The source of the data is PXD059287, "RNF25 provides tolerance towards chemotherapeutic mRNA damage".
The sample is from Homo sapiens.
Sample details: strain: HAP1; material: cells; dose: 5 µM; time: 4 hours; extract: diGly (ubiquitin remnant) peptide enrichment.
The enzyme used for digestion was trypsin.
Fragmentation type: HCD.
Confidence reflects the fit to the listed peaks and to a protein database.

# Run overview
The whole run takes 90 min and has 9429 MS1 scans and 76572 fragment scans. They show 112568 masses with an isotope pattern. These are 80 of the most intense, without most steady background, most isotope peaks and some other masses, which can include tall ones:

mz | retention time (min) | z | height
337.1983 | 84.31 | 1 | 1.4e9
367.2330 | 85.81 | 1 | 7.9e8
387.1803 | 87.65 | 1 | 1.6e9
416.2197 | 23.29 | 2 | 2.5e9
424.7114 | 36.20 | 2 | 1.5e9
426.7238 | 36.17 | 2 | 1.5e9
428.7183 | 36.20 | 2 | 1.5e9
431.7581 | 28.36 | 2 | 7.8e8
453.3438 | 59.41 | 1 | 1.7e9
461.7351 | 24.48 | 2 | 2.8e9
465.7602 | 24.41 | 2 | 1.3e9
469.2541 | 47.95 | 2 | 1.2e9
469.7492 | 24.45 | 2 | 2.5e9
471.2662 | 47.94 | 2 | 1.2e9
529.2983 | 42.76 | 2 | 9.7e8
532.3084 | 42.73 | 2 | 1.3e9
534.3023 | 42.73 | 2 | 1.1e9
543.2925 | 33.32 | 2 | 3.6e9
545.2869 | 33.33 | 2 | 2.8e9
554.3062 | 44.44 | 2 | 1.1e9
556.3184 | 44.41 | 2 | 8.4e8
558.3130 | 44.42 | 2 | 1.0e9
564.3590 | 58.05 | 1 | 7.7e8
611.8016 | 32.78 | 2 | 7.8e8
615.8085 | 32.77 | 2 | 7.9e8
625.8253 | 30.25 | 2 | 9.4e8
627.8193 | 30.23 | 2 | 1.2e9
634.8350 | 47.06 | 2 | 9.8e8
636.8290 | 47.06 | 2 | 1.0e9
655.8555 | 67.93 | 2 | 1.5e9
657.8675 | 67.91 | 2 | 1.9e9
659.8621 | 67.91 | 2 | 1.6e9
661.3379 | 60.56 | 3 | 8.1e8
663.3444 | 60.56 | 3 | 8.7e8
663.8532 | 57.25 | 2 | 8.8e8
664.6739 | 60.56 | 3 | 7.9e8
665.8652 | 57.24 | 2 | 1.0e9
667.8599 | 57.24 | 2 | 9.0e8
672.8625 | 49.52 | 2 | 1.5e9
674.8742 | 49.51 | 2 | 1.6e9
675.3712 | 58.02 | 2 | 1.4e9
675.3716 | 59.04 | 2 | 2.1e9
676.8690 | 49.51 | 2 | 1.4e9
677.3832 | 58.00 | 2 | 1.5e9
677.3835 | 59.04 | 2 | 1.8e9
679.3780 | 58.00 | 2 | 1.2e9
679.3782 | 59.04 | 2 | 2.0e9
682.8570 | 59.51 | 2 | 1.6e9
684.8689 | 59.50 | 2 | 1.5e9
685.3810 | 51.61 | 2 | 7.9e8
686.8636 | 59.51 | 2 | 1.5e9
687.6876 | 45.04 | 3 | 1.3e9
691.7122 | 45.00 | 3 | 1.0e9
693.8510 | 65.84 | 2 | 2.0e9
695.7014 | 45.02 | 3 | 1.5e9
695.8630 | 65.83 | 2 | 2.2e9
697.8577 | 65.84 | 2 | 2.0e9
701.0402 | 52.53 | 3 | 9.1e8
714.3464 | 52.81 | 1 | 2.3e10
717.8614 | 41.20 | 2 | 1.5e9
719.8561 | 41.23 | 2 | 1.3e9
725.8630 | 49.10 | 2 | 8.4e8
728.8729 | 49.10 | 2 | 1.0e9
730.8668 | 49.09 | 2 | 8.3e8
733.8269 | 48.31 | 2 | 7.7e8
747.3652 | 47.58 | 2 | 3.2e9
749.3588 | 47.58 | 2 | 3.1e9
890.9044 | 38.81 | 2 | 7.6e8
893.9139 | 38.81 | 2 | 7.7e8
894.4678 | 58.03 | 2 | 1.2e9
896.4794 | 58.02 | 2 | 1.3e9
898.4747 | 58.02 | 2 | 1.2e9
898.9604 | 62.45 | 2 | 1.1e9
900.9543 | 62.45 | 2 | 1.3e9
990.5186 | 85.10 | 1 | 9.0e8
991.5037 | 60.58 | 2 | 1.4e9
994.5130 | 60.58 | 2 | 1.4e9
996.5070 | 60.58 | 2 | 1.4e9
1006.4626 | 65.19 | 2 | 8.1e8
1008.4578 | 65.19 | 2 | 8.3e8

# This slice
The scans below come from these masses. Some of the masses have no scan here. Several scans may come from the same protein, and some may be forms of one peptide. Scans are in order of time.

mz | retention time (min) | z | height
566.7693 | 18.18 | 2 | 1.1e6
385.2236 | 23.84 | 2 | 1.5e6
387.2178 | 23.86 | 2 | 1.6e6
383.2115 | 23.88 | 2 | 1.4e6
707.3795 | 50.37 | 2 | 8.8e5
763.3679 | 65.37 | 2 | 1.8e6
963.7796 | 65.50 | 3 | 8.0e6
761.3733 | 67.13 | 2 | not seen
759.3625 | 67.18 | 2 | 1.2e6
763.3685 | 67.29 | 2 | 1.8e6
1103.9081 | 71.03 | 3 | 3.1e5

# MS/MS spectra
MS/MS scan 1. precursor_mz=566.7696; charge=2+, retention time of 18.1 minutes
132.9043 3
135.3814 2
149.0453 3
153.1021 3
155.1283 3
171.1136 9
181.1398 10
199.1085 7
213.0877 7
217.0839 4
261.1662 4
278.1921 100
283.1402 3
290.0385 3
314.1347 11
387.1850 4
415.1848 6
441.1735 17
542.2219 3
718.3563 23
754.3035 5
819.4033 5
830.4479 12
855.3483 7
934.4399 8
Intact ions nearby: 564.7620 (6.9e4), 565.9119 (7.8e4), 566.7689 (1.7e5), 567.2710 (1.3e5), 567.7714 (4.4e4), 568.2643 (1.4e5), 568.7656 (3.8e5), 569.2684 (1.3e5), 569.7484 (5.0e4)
Candidate peptides:
#1 TPDTPNNDPR[Label:13C(6)] (0.99)
Protein: Serine/threonine-protein kinase N2 (PKN2, Q16513)
Ion assignments:
181.1398 y1 +R[Label:13C(6)]
278.1921 y2 +P
718.3563 y6
819.4033 y7 +T
934.4399 y8 +D
199.1085 b2 +TP
314.1347 b3 +D
415.1848 b4 +T
855.3483 b8
261.1662 y2-NH3
171.1136 a2
387.1850 a4
213.0877 internal-PD
217.0839 internal-DT
441.1735 internal-PNND

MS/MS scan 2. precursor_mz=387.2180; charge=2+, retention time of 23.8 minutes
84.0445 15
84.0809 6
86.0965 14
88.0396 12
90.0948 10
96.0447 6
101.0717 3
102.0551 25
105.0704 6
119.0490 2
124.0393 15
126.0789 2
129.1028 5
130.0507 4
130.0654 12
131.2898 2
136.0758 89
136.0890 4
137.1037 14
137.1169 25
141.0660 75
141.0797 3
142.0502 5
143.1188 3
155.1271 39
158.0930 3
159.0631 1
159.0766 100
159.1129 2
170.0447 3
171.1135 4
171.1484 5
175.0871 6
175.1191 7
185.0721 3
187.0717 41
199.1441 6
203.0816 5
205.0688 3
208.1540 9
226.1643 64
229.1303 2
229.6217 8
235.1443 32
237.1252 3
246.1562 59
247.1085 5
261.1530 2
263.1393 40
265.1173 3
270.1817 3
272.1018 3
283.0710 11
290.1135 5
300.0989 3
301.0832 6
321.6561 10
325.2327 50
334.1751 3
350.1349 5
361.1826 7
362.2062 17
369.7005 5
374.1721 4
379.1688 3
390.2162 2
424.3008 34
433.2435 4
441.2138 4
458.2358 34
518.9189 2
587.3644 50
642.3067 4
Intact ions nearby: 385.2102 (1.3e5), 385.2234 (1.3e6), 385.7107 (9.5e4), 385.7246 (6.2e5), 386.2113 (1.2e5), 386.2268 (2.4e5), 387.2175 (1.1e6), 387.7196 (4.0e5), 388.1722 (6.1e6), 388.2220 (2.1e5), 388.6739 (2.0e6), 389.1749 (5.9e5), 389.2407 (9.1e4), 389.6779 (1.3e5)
Candidate peptides:
#1 GEYVVAK[Label:13C(6)15N(2)] (0.99)
Protein: NADH dehydrogenase [ubiquinone] iron-sulfur protein 7, mitochondrial (NDUFS7, O75251)
Ion assignments:
155.1271 y1 +K[Label:13C(6)15N(2)]
226.1643 y2 +A
325.2327 y3 +V
424.3008 y4 +V
587.3644 y5 +Y
187.0717 b2 +GE
350.1349 b3 +Y
137.1169 y1-H2O
208.1540 y2-H2O
159.0766 a2
143.1188 internal-VA-CO
171.1135 internal-VA
171.1484 internal-VV-CO
199.1441 internal-VV
235.1443 internal-YV-CO
263.1393 internal-YV
270.1817 internal-VVA
362.2062 internal-YVV
433.2435 internal-YVVA
84.0445 imm(E-H2O)
102.0551 imm(E)
136.0758 imm(Y)

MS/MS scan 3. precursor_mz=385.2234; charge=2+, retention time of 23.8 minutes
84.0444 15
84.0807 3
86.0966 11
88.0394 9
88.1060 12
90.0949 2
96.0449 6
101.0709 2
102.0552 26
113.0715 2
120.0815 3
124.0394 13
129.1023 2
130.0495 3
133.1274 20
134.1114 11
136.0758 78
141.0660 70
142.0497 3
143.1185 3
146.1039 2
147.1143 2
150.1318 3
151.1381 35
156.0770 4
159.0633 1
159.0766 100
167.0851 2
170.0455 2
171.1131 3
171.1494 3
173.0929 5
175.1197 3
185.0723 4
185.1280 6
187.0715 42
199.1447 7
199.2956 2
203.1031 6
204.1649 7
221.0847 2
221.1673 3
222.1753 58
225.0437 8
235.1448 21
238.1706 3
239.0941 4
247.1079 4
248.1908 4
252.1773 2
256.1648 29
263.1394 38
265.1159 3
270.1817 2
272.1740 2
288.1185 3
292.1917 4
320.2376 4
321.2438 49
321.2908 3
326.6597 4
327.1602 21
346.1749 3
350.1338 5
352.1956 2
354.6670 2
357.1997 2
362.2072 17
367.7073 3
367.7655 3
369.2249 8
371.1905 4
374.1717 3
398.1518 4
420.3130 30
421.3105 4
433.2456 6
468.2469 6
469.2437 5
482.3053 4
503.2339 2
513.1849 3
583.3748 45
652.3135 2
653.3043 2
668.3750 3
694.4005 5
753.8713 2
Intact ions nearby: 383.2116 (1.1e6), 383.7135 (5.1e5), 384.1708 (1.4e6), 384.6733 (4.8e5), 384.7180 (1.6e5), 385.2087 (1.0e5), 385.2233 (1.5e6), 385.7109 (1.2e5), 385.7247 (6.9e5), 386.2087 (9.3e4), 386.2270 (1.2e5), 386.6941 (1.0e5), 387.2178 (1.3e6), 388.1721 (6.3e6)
Against scan 2, the neutral mass is about 3.99 Da lighter. The peaks in common include scan 2's b2 and b3. Shifted by that mass: scan 2's y1 to 151.1381, y2 to 222.1753, y3 to 321.2438, y4 to 420.3130, y5 to 583.3748.
Candidate peptides:
#1 GEYVVAK[Label:2H(4)] (0.99)
Protein: NADH dehydrogenase [ubiquinone] iron-sulfur protein 7, mitochondrial (NDUFS7, O75251)
Ion assignments:
151.1381 y1 +K[Label:2H(4)]
222.1753 y2 +A
321.2438 y3 +V
420.3130 y4 +V
583.3748 y5 +Y
292.1917 y5++
187.0715 b2 +GE
350.1338 b3 +Y
133.1274 y1-H2O
134.1114 y1-NH3
204.1649 y2-H2O
159.0766 a2
143.1185 internal-VA-CO
171.1131 internal-VA
171.1494 internal-VV-CO
199.1447 internal-VV
235.1448 internal-YV-CO
263.1394 internal-YV
270.1817 internal-VVA
362.2072 internal-YVV
433.2456 internal-YVVA
84.0444 imm(E-H2O)
102.0552 imm(E)
136.0758 imm(Y)

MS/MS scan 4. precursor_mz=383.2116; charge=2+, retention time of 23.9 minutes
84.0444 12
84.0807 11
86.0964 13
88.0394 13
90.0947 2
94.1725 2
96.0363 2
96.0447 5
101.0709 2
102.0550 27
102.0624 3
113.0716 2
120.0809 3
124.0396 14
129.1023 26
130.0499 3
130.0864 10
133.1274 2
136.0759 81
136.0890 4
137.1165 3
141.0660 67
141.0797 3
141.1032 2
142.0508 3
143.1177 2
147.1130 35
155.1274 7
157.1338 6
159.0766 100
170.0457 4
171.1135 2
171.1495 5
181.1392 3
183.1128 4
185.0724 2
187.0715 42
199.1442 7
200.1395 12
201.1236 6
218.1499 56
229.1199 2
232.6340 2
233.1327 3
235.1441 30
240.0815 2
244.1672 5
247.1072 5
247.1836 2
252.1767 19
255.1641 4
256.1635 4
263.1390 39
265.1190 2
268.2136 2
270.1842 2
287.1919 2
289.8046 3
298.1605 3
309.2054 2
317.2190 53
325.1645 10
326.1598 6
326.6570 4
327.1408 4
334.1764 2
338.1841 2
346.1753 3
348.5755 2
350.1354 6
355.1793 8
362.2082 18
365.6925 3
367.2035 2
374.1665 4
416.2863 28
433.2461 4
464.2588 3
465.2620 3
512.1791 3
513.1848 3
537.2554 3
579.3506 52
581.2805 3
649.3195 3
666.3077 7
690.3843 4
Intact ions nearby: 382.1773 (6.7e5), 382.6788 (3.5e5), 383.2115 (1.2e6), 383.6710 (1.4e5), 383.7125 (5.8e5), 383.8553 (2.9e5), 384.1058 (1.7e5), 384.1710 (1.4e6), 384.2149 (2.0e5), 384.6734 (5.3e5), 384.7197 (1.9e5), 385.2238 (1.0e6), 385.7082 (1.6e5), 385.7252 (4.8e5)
Compared with scan 3, the neutral mass is about 4.02 Da lighter. Recurring here: scan 3's b2 and b3. Shifted by that mass: that scan's y1 to 147.1130, y2 to 218.1499, y3 to 317.2190, y4 to 416.2863, y5 to 579.3506.
Candidate peptides:
#1 GEYVVAK (0.98)
Protein: NADH dehydrogenase [ubiquinone] iron-sulfur protein 7, mitochondrial (NDUFS7, O75251)
Ion assignments:
147.1130 y1 +K
218.1499 y2 +A
317.2190 y3 +V
416.2863 y4 +V
579.3506 y5 +Y
187.0715 b2 +GE
350.1354 b3 +Y
129.1023 y1-H2O
130.0864 y1-NH3
200.1395 y2-H2O
201.1236 y2-NH3
690.3843 y6-H2O
159.0766 a2
143.1177 internal-VA-CO
171.1135 internal-VA
171.1495 internal-VV-CO
199.1442 internal-VV
235.1441 internal-YV-CO
263.1390 internal-YV
362.2082 internal-YVV
433.2461 internal-YVVA
84.0444 imm(E-H2O)
84.0807 imm(K-NH3)
102.0550 imm(E)
136.0759 imm(Y)

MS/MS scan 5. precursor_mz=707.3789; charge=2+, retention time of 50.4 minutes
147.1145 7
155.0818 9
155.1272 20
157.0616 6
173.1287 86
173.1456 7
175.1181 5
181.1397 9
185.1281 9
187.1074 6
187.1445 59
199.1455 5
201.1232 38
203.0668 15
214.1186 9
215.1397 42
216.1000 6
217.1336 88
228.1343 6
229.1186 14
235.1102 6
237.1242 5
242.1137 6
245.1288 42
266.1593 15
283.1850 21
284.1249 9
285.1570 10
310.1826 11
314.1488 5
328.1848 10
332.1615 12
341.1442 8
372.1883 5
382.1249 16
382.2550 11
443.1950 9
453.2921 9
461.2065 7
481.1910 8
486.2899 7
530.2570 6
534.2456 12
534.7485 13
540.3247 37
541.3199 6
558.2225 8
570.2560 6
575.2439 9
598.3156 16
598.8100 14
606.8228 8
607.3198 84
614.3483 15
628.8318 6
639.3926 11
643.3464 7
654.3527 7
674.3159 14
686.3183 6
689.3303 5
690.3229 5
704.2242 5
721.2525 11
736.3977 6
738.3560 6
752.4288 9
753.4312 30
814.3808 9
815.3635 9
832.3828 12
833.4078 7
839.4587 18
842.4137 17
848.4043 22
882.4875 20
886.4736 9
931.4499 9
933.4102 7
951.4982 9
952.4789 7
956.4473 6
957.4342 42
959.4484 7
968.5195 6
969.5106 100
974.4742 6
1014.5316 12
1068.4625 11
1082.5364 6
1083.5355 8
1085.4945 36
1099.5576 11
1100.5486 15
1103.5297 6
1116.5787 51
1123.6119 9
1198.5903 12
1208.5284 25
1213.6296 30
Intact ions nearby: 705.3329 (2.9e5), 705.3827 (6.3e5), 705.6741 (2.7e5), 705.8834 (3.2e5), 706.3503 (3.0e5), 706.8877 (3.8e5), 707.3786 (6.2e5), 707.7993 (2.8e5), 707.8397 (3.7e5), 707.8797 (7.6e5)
Candidate peptides:
#1 SLPFSENVSAVQK[Label:13C(6)15N(2)] (0.99)
Protein: Serine/threonine-protein kinase N2 (PKN2, Q16513)
Ion assignments:
155.1272 y1 +K[Label:13C(6)15N(2)]
283.1850 y2 +Q
382.2550 y3 +V
453.2921 y4 +A
540.3247 y5 +S
639.3926 y6 +V
753.4312 y7 +N
969.5106 y9 +SE
1116.5787 y10 +F
1213.6296 y11 +P
607.3198 y11++
201.1232 b2 +SL
266.1593 y2-NH3
951.4982 y9-H2O
952.4789 y9-NH3
1099.5576 y10-NH3
598.3156 y11-H2O++
598.8100 y11-NH3++
173.1287 a2
314.1488 internal-PFS-H2O
332.1615 internal-PFS
372.1883 internal-NVSA
461.2065 internal-PFSE
575.2439 internal-PFSEN
674.3159 internal-PFSENV

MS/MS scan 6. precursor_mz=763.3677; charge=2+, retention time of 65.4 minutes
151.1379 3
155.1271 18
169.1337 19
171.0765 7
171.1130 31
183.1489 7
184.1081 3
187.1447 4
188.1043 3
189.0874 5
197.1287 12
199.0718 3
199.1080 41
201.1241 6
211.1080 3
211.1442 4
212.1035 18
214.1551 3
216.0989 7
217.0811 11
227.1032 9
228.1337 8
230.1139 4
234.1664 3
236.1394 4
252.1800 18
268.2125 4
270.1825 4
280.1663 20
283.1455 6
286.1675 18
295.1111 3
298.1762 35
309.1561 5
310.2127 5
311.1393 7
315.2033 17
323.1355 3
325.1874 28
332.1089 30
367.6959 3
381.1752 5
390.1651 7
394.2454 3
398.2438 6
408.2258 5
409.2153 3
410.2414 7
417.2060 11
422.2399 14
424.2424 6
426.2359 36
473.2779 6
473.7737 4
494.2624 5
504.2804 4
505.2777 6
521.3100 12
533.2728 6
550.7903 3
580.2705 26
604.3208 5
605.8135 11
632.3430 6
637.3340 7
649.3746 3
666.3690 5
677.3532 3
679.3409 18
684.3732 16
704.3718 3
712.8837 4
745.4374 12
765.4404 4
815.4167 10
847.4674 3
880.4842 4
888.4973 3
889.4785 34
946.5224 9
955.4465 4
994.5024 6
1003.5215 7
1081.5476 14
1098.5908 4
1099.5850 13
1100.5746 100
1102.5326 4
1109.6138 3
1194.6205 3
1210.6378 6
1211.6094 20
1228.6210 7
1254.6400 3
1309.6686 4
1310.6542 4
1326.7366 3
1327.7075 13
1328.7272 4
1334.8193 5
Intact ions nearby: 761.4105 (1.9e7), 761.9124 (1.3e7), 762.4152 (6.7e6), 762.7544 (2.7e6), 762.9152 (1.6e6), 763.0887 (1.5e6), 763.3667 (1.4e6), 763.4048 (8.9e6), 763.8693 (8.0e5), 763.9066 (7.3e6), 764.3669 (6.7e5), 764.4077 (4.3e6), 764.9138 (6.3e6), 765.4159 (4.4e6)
Candidate peptides:
#1 TDDLSNDVC[+125.0477]AVLK[+8.0142] (0.90)
Protein: Serine/threonine-protein kinase N2 (PKN2, Q16513)
Ion assignments:
155.1271 y1 +K[+8.0142]
268.2125 y2 +L
666.3690 y5 +C[+125.0477]AV
765.4404 y6 +V
880.4842 y7 +D
994.5024 y8 +N
1081.5476 y9 +S
1194.6205 y10 +L
1309.6686 y11 +D
217.0811 b2 +TD
332.1089 b3 +D
199.0718 b2-H2O
189.0874 a2

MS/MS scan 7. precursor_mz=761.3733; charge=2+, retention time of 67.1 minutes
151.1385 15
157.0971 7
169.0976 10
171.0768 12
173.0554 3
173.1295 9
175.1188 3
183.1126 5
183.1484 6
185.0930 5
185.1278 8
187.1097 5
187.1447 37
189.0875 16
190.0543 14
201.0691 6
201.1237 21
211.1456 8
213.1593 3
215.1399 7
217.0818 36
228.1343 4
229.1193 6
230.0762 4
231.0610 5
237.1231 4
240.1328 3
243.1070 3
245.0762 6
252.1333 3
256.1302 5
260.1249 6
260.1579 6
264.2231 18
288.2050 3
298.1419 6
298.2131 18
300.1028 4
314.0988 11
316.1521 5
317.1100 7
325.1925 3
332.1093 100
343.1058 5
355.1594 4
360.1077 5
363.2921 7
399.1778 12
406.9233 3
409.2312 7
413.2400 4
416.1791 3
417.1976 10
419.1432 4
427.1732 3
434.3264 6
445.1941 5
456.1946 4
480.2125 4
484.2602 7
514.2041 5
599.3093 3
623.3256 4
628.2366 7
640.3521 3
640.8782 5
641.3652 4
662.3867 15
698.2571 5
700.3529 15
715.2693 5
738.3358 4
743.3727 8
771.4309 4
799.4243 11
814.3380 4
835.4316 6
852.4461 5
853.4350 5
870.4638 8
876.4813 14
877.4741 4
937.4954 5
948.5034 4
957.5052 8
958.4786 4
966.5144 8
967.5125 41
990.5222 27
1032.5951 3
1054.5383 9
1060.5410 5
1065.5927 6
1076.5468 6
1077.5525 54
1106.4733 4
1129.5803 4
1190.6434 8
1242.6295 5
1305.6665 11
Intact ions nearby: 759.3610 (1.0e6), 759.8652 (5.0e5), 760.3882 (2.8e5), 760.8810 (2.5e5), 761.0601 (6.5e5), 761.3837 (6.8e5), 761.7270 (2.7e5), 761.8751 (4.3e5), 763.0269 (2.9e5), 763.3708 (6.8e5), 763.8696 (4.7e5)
Compared with scan 6, this peptide measures about 3.99 Da lighter. Recurring here: that scan's b2 and b3. Moved by the same mass: scan 6's y1 to 151.1385, y2 to 264.2231, y5 to 662.3867, y7 to 876.4813, y8 to 990.5222.
Candidate peptides:
#1 TDDLSNDVC[+125.0477]AVLK[+4.0251] (0.90)
Protein: Serine/threonine-protein kinase N2 (PKN2, Q16513)
Ion assignments:
151.1385 y1 +K[+4.0251]
264.2231 y2 +L
363.2921 y3 +V
434.3264 y4 +A
662.3867 y5 +C[+125.0477]
876.4813 y7 +DV
990.5222 y8 +N
1077.5525 y9 +S
1190.6434 y10 +L
1305.6665 y11 +D
217.0818 b2 +TD
332.1093 b3 +D
445.1941 b4 +L
1060.5410 y9-NH3
314.0988 b3-H2O
189.0875 a2
417.1976 a4
298.1419 internal-DLS-H2O
316.1521 internal-DLS
317.1100 internal-SND
416.1791 internal-SNDV

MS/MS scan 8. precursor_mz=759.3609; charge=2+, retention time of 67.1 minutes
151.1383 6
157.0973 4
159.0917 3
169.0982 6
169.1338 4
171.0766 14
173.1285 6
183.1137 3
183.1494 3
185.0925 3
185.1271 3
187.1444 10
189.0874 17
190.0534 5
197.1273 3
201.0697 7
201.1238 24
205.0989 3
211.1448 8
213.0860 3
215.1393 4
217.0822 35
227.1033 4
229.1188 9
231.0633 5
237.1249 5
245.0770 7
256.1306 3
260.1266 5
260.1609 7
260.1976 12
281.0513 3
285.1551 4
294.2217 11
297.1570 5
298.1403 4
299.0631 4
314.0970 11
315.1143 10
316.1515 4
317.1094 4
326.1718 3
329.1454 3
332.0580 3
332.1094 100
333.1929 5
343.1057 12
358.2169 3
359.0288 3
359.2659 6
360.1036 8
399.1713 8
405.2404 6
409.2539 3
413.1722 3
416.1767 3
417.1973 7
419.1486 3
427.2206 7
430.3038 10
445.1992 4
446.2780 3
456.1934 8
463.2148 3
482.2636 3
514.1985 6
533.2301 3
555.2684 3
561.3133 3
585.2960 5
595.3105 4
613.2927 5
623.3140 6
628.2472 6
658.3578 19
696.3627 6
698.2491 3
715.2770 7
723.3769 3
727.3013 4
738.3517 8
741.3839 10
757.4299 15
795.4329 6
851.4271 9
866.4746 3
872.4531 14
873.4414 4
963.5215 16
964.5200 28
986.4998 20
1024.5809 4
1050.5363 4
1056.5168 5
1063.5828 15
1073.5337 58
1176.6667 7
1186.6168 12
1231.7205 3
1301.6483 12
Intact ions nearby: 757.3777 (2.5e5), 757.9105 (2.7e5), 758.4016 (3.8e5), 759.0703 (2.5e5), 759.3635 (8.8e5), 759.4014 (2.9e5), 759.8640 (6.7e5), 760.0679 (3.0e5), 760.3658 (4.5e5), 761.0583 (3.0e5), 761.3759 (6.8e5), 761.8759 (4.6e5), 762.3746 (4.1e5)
Against scan 7, this peptide measures about 4.02 Da lighter. The peaks in common include scan 7's b2, b3 and b4. Moved by the same mass: scan 7's y2 to 260.1976, y3 to 359.2659, y4 to 430.3038, y5 to 658.3578, y7 to 872.4531.
Candidate peptides:
#1 TDDLSNDVC[+125.0477]AVLK (0.90)
Protein: Serine/threonine-protein kinase N2 (PKN2, Q16513)
Ion assignments:
260.1976 y2 +LK
359.2659 y3 +V
430.3038 y4 +A
658.3578 y5 +C[+125.0477]
757.4299 y6 +V
872.4531 y7 +D
986.4998 y8 +N
1073.5337 y9 +S
1186.6168 y10 +L
1301.6483 y11 +D
217.0822 b2 +TD
332.1094 b3 +D
445.1992 b4 +L
585.2960 y10-NH3++
314.0970 b3-H2O
189.0874 a2
417.1973 a4
173.1285 internal-LS-CO
183.1137 internal-LS-H2O
201.1238 internal-LS
229.1188 internal-DL
231.0633 internal-DD
298.1403 internal-DLS-H2O
316.1515 internal-DLS
317.1094 internal-SND
329.1454 internal-NDV
399.1713 internal-VC[+125.0477]A
416.1767 internal-SNDV
514.1985 internal-DVC[+125.0477]A

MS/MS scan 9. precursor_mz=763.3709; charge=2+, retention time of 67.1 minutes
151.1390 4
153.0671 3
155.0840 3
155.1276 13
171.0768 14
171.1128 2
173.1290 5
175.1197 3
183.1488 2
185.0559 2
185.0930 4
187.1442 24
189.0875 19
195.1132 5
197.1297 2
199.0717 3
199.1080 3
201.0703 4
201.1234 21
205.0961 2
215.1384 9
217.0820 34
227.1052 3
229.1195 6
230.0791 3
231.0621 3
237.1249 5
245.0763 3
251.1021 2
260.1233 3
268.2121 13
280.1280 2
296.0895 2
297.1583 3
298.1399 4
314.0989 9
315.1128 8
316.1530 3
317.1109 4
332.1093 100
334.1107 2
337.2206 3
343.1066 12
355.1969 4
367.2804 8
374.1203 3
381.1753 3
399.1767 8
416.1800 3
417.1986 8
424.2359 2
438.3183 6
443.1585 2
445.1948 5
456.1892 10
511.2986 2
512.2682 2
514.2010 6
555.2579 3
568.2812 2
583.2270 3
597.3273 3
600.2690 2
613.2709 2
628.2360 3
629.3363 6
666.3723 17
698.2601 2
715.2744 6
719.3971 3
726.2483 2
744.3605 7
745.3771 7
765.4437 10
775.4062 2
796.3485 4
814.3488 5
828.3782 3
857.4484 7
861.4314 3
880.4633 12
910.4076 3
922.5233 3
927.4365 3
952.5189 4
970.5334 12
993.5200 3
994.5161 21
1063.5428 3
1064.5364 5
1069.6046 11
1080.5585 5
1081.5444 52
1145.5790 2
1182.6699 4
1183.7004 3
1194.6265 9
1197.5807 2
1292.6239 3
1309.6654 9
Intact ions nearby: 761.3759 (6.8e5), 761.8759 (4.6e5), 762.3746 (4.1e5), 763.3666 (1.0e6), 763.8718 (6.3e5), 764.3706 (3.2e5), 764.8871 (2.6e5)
Same precursor as scan 6, but 2 min later. Recurring here: scan 6's y1, y2, y5, y6, y8, y9, y10 and y11.
Candidate peptides:
#1 TDDLSNDVC[+125.0477]AVLK[+8.0142] (0.90)
Protein: Serine/threonine-protein kinase N2 (PKN2, Q16513)
Ion assignments:
155.1276 y1 +K[+8.0142]
268.2121 y2 +L
367.2804 y3 +V
438.3183 y4 +A
666.3723 y5 +C[+125.0477]
765.4437 y6 +V
880.4633 y7 +D
994.5161 y8 +N
1081.5444 y9 +S
1194.6265 y10 +L
1309.6654 y11 +D
217.0820 b2 +TD
332.1093 b3 +D
445.1948 b4 +L
1063.5428 y9-H2O
1292.6239 y11-NH3
199.0717 b2-H2O
314.0989 b3-H2O
189.0875 a2
417.1986 a4
171.1128 internal-AV
173.1290 internal-LS-CO
201.1234 internal-LS
229.1195 internal-DL
230.0791 internal-ND
231.0621 internal-DD
298.1399 internal-DLS-H2O
316.1530 internal-DLS
317.1109 internal-SND
416.1800 internal-SNDV
443.1585 internal-DVC[+125.0477]
514.2010 internal-DVC[+125.0477]A

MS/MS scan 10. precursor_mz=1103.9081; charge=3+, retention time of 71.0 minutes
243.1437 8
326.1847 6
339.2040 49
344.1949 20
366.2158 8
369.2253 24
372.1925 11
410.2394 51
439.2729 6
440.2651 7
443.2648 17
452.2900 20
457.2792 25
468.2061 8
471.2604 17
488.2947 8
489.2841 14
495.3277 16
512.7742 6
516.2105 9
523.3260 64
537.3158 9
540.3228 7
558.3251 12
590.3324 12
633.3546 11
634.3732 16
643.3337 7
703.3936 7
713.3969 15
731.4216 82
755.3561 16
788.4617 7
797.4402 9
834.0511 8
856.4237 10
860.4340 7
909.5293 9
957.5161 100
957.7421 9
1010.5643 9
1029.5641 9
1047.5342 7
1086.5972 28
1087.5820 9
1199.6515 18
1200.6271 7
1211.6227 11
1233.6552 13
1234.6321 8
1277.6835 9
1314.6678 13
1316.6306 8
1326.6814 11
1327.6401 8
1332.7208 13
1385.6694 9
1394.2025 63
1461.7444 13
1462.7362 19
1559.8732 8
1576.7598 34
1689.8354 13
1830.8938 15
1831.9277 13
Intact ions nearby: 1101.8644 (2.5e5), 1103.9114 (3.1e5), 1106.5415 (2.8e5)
Candidate peptides:
#1 IPQLAPPASDSTVTK[GG]LDFDLEPEPPPAPPR (0.99)
Protein: Serine/threonine-protein kinase N2 (PKN2, Q16513)
Ion assignments:
369.2253 y3 +PPR
440.2651 y4 +A
537.3158 y5 +P
634.3732 y6 +P
731.4216 y7 +P
366.2158 y7++
957.5161 y9 +PE
1199.6515 y11 +LE
1314.6678 y12 +D
1461.7444 y13 +F
1576.7598 y14 +D
1689.8354 y15 +L
1394.2025 y25++
339.2040 b3 +IPQ
452.2900 b4 +L
523.3260 b5 +A
788.4617 b8 +PPA
1277.6835 b13
1385.6694 y25-NH3++
1831.9277 b17-NH3
1047.5342 b19-NH3++
1462.7362 b27-NH3++
495.3277 a5
326.1847 internal-TK[GG]-H2O
344.1949 internal-TK[GG]
410.2394 internal-PQLA
443.2648 internal-VTK[GG]
457.2792 internal-TK[GG]L
471.2604 internal-K[GG]LD

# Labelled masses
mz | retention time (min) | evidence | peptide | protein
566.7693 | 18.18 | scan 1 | TPDTPNNDPR[Label:13C(6)] | PKN2
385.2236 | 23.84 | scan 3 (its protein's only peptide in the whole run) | GEYVVAK[Label:2H(4)] | NDUFS7 (rests on one peptide)
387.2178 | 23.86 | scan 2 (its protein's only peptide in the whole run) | GEYVVAK[Label:13C(6)15N(2)] | NDUFS7 (rests on one peptide)
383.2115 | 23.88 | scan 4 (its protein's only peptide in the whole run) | GEYVVAK | NDUFS7 (rests on one peptide)
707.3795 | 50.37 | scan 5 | SLPFSENVSAVQK[Label:13C(6)15N(2)] | PKN2
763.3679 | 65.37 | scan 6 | TDDLSNDVC[+125.0477]AVLK[+8.0142] | PKN2
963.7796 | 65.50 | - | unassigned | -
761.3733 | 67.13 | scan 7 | TDDLSNDVC[+125.0477]AVLK[+4.0251] | PKN2
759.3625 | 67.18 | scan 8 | TDDLSNDVC[+125.0477]AVLK | PKN2
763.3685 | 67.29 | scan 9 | TDDLSNDVC[+125.0477]AVLK[+8.0142] | PKN2
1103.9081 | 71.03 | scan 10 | IPQLAPPASDSTVTK[GG]LDFDLEPEPPPAPPR | PKN2

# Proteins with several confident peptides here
- Scans 1, 5, 6, 7, 8, 9 and 10: 4 peptides of Serine/threonine-protein kinase N2 (PKN2, Q16513). These scans cover residues 21-33, 121-130, 386-398 and 551-580 of its 984 residues.